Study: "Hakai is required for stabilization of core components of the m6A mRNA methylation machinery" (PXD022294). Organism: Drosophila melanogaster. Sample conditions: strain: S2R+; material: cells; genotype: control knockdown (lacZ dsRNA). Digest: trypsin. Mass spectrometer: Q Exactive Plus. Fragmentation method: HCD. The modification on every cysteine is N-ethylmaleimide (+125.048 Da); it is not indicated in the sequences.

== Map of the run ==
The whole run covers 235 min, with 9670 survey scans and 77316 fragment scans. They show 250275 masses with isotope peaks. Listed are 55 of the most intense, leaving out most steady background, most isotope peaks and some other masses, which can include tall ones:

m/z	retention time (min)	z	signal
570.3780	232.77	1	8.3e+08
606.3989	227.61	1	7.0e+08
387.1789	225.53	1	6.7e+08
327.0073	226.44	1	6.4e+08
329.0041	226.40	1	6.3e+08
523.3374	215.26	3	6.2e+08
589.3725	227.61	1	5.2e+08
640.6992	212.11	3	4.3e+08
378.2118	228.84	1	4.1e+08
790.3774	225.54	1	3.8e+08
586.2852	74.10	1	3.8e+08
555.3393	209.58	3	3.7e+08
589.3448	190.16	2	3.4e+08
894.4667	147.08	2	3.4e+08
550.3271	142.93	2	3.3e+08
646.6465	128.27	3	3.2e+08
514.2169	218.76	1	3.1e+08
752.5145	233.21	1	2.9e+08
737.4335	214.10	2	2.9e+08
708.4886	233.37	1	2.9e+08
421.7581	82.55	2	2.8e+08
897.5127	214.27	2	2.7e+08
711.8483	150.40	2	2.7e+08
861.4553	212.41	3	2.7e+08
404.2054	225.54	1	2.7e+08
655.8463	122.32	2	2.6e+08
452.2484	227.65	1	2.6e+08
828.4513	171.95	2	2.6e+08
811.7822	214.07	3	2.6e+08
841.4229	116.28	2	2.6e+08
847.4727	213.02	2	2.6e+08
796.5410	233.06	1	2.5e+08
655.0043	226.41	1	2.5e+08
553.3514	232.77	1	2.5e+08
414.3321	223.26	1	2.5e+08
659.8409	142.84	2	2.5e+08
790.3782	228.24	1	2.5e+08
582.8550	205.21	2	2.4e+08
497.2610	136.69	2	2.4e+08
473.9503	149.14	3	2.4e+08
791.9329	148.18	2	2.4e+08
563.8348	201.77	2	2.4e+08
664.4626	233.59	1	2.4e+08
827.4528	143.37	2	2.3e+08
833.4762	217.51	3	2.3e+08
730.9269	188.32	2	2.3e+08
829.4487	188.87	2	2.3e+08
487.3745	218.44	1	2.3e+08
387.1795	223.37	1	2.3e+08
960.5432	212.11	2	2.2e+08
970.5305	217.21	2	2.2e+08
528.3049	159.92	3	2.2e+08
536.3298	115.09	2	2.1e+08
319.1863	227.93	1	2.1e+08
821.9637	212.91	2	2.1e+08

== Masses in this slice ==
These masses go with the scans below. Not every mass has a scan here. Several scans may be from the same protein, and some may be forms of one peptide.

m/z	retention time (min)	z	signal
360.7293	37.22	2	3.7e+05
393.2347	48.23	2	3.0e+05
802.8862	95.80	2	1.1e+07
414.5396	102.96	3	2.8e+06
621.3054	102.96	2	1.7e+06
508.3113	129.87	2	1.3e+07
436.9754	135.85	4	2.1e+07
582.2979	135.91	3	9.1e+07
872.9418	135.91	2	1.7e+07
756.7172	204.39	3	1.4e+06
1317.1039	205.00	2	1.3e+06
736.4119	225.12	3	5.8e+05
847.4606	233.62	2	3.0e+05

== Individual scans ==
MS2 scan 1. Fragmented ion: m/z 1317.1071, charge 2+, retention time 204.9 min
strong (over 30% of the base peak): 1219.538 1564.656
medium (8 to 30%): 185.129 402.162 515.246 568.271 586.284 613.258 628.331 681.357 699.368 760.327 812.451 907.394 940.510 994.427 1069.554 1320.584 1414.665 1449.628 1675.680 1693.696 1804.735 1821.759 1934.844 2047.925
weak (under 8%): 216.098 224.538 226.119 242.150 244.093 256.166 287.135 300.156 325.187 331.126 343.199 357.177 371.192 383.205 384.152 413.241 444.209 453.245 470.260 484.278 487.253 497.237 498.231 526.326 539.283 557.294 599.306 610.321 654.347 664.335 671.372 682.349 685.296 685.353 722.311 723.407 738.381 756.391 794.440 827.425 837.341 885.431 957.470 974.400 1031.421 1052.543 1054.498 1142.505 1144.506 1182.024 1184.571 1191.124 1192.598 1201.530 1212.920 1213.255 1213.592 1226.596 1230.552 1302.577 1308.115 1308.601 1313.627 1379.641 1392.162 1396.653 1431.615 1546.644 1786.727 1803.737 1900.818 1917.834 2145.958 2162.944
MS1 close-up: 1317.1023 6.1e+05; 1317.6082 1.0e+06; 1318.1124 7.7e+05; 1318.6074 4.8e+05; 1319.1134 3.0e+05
Ranking:
1. AIASQDLLQEDETPQSFFDDHGLG (99%)
From: AP complex subunit sigma (AP-1sigma, Q9VCF4)
What each peak is:
mz,ion
383.205,y4
498.231,y5
613.258,y6
760.327,y7
907.394,y8
994.427,y9
1219.538,y11
1320.584,y12
1449.628,y13
1564.656,y14
1693.696,y15
1821.759,y16
1934.844,y17
2047.925,y18
2162.944,y19
185.129,b2
256.166,b3
343.199,b4
586.284,b6
699.368,b7
812.451,b8
940.510,b9
1069.554,b10
1184.571,b11
1313.627,b12
1414.665,b13
1201.530,y11-H2O
1302.577,y12-H2O
1431.615,y13-H2O
1546.644,y14-H2O
1675.680,y15-H2O
1803.737,y16-H2O
1804.735,y16-NH3
325.187,b4-H2O
453.245,b5-H2O
568.271,b6-H2O
681.357,b7-H2O
794.440,b8-H2O
1396.653,b13-H2O
671.372,a7
1308.601,precursor-NH3^2
216.098,int. SQ
226.119,int. PQ
242.150,int. LQ
244.093,int. QD
287.135,int. ASQ
331.126,int. SQD
357.177,int. QDL
371.192,int. LQE
402.162,int. ASQD
444.209,int. SQDL
470.260,int. QDLL
484.278,int. LLQE
722.311,int. PQSFFD

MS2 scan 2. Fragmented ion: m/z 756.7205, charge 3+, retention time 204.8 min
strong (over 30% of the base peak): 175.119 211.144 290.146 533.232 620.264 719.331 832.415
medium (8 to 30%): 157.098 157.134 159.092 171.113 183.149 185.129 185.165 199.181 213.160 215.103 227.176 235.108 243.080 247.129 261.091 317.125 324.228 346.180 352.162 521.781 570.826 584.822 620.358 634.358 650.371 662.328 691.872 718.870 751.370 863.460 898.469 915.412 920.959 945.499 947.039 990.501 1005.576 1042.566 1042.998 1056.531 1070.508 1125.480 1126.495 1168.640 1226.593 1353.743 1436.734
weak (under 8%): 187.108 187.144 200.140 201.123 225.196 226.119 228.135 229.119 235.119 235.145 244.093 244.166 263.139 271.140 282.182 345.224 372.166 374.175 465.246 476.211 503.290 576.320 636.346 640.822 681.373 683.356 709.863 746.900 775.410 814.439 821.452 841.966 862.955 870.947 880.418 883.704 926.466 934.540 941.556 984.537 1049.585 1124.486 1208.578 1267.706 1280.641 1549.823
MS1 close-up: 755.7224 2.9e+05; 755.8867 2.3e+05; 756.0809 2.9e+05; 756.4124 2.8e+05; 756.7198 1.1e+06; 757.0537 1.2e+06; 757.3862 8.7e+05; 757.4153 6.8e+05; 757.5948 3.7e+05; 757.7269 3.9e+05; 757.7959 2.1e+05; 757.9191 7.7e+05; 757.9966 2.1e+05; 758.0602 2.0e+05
Ranking: unassigned

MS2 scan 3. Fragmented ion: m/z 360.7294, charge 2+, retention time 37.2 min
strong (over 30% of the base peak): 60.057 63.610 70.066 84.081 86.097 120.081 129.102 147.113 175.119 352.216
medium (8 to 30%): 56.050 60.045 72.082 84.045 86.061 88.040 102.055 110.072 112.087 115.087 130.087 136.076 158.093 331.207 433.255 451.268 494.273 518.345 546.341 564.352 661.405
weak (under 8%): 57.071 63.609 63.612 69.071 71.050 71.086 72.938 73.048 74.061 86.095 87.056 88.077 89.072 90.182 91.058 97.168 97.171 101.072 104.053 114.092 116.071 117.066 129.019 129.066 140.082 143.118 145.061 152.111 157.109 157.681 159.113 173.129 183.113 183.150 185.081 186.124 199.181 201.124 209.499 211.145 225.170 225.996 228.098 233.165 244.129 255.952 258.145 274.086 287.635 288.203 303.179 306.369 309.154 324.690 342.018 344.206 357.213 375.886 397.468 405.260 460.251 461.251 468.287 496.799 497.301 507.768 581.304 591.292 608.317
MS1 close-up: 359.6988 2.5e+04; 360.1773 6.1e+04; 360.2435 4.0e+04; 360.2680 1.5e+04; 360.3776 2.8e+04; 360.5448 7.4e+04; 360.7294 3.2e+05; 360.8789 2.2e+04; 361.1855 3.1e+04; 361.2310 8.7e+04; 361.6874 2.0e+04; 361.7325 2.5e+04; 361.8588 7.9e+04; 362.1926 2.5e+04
Ranking: none found

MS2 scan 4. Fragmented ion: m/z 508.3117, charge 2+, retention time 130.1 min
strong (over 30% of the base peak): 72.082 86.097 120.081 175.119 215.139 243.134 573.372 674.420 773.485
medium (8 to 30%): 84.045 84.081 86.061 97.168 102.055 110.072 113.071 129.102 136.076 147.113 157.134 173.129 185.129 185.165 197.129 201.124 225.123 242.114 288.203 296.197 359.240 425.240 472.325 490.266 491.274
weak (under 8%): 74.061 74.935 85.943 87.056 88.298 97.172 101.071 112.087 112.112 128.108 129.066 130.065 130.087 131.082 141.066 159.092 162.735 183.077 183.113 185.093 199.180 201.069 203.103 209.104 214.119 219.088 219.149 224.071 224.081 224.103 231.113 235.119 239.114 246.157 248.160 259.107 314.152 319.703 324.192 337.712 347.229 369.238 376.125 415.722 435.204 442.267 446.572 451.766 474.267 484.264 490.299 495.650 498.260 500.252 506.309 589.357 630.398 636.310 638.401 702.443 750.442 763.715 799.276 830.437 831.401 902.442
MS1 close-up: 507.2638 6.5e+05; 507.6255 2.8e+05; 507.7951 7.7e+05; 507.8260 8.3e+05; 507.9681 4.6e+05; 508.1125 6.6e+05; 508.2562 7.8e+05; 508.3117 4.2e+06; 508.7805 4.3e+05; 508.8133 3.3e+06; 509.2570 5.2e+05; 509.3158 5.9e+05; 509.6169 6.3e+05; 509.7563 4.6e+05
Ranking:
1. ELVTTILAR (99%)
From: AP complex subunit sigma (AP-1sigma, Q9VCF4)
What each peak is:
mz,ion
175.119,y1
246.157,y2
359.240,y3
472.325,y4
573.372,y5
674.420,y6
337.712,y6^2
773.485,y7
243.134,b2
225.123,b2-H2O
324.192,b3-H2O
425.240,b4-H2O
102.055,a1
215.139,a2
157.134,int. LA-CO
173.129,int. VT-CO
183.113,int. VT-H2O
185.093,int. TT-H2O
185.129,int. LA
201.124,int. VT
203.103,int. TT
72.082,imm(V)
74.061,imm(T)
84.045,imm(E-H2O)
86.097,imm(L/I)
112.087,imm(R-NH3)

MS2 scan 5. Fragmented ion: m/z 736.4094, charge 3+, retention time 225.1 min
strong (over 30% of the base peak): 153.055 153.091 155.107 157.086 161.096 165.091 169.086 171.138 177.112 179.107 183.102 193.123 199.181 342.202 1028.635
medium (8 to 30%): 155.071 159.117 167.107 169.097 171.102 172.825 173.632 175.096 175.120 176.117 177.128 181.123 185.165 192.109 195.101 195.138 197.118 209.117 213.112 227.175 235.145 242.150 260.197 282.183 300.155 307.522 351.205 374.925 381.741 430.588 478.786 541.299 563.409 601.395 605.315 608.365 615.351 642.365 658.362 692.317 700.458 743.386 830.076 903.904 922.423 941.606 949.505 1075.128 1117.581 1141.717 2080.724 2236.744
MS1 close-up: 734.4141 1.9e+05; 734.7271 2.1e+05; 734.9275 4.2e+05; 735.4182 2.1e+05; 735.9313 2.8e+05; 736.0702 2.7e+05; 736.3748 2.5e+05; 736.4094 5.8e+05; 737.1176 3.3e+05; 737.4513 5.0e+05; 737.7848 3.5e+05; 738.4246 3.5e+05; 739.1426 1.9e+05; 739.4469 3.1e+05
Ranking: unassigned

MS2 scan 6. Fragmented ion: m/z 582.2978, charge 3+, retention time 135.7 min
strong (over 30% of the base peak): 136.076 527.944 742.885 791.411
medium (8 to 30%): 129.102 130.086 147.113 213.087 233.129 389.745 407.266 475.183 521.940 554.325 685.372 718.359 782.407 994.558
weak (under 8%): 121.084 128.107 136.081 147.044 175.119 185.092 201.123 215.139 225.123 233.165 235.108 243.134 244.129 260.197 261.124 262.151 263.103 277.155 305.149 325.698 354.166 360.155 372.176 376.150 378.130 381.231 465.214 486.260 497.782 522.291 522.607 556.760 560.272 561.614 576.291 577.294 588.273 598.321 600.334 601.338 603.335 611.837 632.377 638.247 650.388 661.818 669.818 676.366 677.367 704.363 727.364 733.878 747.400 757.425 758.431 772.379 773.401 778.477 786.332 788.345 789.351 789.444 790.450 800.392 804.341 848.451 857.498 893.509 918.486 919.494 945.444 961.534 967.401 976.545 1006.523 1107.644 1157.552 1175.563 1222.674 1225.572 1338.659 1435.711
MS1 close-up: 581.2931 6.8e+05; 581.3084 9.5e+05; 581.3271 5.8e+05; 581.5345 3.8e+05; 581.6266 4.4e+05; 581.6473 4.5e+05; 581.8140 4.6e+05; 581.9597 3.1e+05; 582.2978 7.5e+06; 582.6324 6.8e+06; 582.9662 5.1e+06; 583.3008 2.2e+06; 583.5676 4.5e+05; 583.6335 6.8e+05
Ranking:
1. YPDFDLTDKKDFIK (99%)
From: Protein DEK (Dek, Q8T0D3)
What each peak is:
mz,ion
147.113,y1
260.197,y2
407.266,y3
522.291,y4
650.388,y5
325.698,y5^2
778.477,y6
389.745,y6^2
893.509,y7
994.558,y8
497.782,y8^2
1107.644,y9
554.325,y9^2
1222.674,y10
611.837,y10^2
685.372,y11^2
742.885,y12^2
791.411,y13^2
527.944,y13^3
261.124,b2
376.150,b3
638.247,b5
967.401,b8
669.818,b11^2
129.102,y1-H2O
130.086,y1-NH3
632.377,y5-H2O
381.231,y6-NH3^2
976.545,y8-H2O
676.366,y11-H2O^2
733.878,y12-H2O^2
782.407,y13-H2O^2
233.129,a2
576.291,precursor-H2O^3
185.092,int. PD-CO
213.087,int. PD
215.139,int. LT
235.108,int. DF-CO
244.129,int. DK
263.103,int. DF
360.155,int. PDF
378.130,int. DFD
475.183,int. PDFD
136.076,imm(Y)

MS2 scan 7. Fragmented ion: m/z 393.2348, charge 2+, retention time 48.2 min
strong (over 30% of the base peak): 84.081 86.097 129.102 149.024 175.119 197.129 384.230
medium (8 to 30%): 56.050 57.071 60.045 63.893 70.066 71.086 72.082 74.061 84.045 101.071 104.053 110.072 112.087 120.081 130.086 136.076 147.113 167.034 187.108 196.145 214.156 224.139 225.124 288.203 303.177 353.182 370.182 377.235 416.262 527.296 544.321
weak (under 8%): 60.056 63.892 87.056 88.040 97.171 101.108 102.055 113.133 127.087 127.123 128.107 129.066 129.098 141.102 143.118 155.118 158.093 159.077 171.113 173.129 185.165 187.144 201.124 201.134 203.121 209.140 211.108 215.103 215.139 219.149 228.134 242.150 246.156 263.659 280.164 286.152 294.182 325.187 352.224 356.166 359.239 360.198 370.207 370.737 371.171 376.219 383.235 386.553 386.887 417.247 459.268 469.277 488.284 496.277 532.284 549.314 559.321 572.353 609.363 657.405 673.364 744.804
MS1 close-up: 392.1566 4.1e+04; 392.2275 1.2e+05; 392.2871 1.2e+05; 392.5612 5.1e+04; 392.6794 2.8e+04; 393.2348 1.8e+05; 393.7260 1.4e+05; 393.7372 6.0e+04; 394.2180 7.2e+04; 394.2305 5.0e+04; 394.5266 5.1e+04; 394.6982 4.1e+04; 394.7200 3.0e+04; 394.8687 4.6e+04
Ranking:
1. QIGAQLR (55%)
2. something unlisted (45%)
From: AT16211p (Fpgs2, Q9VQW0), if the peptide is right
What each peak is:
mz,ion
175.119,y1
288.203,y2
416.262,y3
544.321,y5
657.405,y6
242.150,b2
370.207,b4
158.093,y1-NH3
527.296,y5-NH3
224.139,b2-H2O
225.124,b2-NH3
353.182,b4-NH3
101.071,a1
214.156,a2
384.230,precursor-H2O^2
84.045,imm(Q-NH3)
86.097,imm(L/I)
112.087,imm(R-NH3)
Probable second peptide in the scan: LNAALER (2+, m/z 393.73): b2 228.134, y3 417.247, y4 488.284, y5 559.321, y6 673.364

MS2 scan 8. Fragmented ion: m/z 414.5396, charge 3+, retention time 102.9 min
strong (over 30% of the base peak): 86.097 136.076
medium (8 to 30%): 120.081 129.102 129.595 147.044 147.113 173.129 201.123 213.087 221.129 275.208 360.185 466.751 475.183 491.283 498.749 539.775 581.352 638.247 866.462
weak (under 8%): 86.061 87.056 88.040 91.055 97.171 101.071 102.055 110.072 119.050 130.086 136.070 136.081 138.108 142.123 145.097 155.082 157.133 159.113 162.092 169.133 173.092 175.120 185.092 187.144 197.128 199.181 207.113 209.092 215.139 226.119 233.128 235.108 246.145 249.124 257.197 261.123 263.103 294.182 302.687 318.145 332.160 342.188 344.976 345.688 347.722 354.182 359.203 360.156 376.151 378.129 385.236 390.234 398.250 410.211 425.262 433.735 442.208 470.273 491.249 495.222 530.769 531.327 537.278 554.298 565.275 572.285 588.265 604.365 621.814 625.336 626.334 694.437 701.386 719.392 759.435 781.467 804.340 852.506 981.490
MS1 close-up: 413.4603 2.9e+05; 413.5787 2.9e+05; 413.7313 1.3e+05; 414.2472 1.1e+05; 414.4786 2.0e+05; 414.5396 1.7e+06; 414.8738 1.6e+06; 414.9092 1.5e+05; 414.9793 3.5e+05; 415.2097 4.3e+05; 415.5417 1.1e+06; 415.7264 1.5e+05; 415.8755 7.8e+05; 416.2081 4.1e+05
Against scan 6, this peptide measures about 503.27 Da lighter. The peaks in common include scan 6's b2, b3, b5 and y1. Moved by the same mass, divided by the ion's charge: scan 6's y6 to 275.208 (y2 here), y6^2 to 138.108 (y2^2 here), y7 to 390.234 (y3 here), y8 to 491.283 (y4 here), y8^2 to 246.145 (y4^2 here).
Ranking:
1. YPDFDLTDKK (99%)
From: Protein DEK (Dek, Q8T0D3)
What each peak is:
mz,ion
147.113,y1
275.208,y2
138.108,y2^2
390.234,y3
491.283,y4
246.145,y4^2
604.365,y5
302.687,y5^2
719.392,y6
866.462,y7
433.735,y7^2
981.490,y8
491.249,y8^2
539.775,y9^2
360.185,y9^3
261.123,b2
376.151,b3
638.247,b5
129.102,y1-H2O
130.086,y1-NH3
257.197,y2-H2O
129.595,y2-NH3^2
701.386,y6-H2O
530.769,y9-H2O^2
233.128,a2
185.092,int. PD-CO
213.087,int. PD
235.108,int. DF-CO
263.103,int. DF
360.156,int. PDF
378.129,int. DFD
475.183,int. PDFD
588.265,int. PDFDL
86.097,imm(L/I)
88.040,imm(D)
120.081,imm(F)
136.076,imm(Y)
Probable second peptide in the scan: LTATASLGVIHR (3+, m/z 413.58): y1 175.120, b2 215.139, y3 425.262, y5 581.352, y6 694.437, y7 781.467, y8 852.506

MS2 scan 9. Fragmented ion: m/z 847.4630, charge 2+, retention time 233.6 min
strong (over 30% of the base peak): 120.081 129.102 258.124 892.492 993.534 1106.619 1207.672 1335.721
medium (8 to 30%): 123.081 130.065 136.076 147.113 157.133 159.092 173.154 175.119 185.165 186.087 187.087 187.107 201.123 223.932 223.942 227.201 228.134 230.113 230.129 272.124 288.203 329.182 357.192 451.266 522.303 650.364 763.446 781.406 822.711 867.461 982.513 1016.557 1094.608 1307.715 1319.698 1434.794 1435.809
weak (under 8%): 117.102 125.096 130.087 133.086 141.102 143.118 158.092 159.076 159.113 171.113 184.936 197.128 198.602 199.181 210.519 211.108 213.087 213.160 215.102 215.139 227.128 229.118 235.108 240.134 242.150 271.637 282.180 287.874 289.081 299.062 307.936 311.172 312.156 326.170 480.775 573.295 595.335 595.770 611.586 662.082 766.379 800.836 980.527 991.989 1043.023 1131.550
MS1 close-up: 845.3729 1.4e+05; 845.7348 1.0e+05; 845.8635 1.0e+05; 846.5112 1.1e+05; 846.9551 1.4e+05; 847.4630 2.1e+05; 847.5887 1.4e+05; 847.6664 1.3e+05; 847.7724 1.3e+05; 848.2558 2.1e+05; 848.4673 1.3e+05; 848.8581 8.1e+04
Ranking: not identified
Some peaks fit a peptide that may have been co-isolated: AWVQTLTELQAYIR (2+, m/z 846.46): y1 175.119, b2 258.124, y2 288.203, b3 357.192, y3 451.266, y4 522.303, y5 650.364, y6 763.446, y7 892.492, y8 993.534, y9 1106.619, y10 1207.672, y11 1335.721, y12 1434.794

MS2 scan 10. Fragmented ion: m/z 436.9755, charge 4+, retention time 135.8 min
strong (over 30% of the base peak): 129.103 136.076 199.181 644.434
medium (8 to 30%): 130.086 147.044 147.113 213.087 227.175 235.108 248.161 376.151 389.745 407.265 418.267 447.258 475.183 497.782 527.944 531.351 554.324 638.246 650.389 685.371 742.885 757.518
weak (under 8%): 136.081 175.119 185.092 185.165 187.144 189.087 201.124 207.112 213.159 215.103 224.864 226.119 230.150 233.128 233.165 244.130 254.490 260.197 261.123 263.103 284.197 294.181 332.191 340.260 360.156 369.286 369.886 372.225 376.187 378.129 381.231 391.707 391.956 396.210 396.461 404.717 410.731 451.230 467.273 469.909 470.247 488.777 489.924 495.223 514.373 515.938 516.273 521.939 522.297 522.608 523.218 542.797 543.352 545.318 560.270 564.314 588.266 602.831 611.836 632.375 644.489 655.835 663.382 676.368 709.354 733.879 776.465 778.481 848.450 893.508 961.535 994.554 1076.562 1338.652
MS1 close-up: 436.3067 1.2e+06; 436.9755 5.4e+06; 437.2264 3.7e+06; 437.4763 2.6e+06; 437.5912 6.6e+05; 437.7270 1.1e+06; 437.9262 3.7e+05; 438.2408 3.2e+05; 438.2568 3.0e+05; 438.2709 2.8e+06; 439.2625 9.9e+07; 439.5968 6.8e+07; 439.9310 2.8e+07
The same neutral mass as scan 6, in a different charge state and at about the same time. Recurring here: scan 6's y7, y8, y8^2, y9^2, y10^2, y11^2, y12^2 and y13^3.
Ranking:
1. YPDFDLTDKKDFIK (99%)
From: Protein DEK (Dek, Q8T0D3)
What each peak is:
mz,ion
147.113,y1
260.197,y2
407.265,y3
522.297,y4
650.389,y5
778.481,y6
389.745,y6^2
893.508,y7
447.258,y7^2
994.554,y8
497.782,y8^2
332.191,y8^3
554.324,y9^2
369.886,y9^3
611.836,y10^2
685.371,y11^2
742.885,y12^2
527.944,y13^3
396.210,y13^4
261.123,b2
376.151,b3
523.218,b4
638.246,b5
129.103,y1-H2O
130.086,y1-NH3
632.375,y5-H2O
381.231,y6-NH3^2
488.777,y8-H2O^2
545.318,y9-H2O^2
602.831,y10-H2O^2
676.368,y11-H2O^2
733.879,y12-H2O^2
233.128,a2
495.223,a4
185.092,int. PD-CO
213.087,int. PD
235.108,int. DF-CO
244.130,int. DK
263.103,int. DF
360.156,int. PDF
372.225,int. DKK
376.187,int. FDL
378.129,int. DFD
475.183,int. PDFD
588.266,int. PDFDL
136.076,imm(Y)
396.461,y13^4 13C

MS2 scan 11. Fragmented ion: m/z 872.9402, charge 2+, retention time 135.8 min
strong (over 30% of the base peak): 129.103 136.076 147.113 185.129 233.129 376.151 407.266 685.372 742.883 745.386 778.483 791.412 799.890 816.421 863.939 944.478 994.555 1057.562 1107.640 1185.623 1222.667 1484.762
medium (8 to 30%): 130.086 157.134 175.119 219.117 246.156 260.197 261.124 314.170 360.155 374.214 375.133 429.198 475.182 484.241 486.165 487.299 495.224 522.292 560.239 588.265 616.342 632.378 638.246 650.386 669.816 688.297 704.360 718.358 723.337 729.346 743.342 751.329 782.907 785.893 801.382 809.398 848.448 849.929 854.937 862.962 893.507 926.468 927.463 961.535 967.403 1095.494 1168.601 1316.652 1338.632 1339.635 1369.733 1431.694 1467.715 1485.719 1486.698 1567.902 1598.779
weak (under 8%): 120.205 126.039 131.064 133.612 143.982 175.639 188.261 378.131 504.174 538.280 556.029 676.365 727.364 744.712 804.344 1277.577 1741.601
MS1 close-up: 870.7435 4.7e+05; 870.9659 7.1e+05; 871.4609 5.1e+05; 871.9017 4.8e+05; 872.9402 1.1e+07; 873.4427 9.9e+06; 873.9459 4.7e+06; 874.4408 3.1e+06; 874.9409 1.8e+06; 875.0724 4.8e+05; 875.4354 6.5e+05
The same neutral mass as scan 6, at another charge and at about the same time. Shared peaks include that scan's y6, y7, y8, y9, y10, y11^2, y12^2 and y13^2.
Ranking:
1. YPDFDLTDKKDFIK (99%)
From: Protein DEK (Dek, Q8T0D3)
What each peak is:
mz,ion
147.113,y1
260.197,y2
407.266,y3
522.292,y4
650.386,y5
778.483,y6
893.507,y7
994.555,y8
1107.640,y9
1222.667,y10
1369.733,y11
685.372,y11^2
1484.762,y12
742.883,y12^2
791.412,y13^2
261.124,b2
376.151,b3
638.246,b5
751.329,b6
967.403,b8
1095.494,b9
1338.632,b11
669.816,b11^2
743.342,b12^2
1598.779,b13
799.890,b13^2
129.103,y1-H2O
130.086,y1-NH3
632.378,y5-H2O
676.365,y11-H2O^2
233.129,a2
723.337,a6
863.939,precursor-H2O^2
360.155,int. PDF
378.131,int. DFD
475.182,int. PDFD
588.265,int. PDFDL
136.076,imm(Y)
1339.635,b11 13C

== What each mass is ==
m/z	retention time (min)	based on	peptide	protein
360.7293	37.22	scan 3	unassigned	-
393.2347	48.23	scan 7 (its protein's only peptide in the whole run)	QIGAQLR (uncertain)	Fpgs2, if the peptide is right (rests on one peptide)
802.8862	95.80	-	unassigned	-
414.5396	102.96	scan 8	YPDFDLTDKK	Dek
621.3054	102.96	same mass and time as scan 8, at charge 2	YPDFDLTDKK	Dek
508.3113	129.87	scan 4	ELVTTILAR	AP-1sigma
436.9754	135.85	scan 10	YPDFDLTDKKDFIK	Dek
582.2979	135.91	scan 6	YPDFDLTDKKDFIK	Dek
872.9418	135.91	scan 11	YPDFDLTDKKDFIK	Dek
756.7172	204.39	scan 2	unassigned	-
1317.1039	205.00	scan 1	AIASQDLLQEDETPQSFFDDHGLG	AP-1sigma
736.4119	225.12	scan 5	unassigned	-
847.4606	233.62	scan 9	unassigned	-

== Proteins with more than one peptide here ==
- Scans 1 and 4: 2 peptides of AP complex subunit sigma (AP-1sigma, Q9VCF4). These scans cover residues 34-42 and 134-157 of its 157 residues.
- Scans 6, 8, 10 and 11: 2 peptides of Protein DEK (Dek, Q8T0D3). These scans cover residues 647-660 of its 669 residues.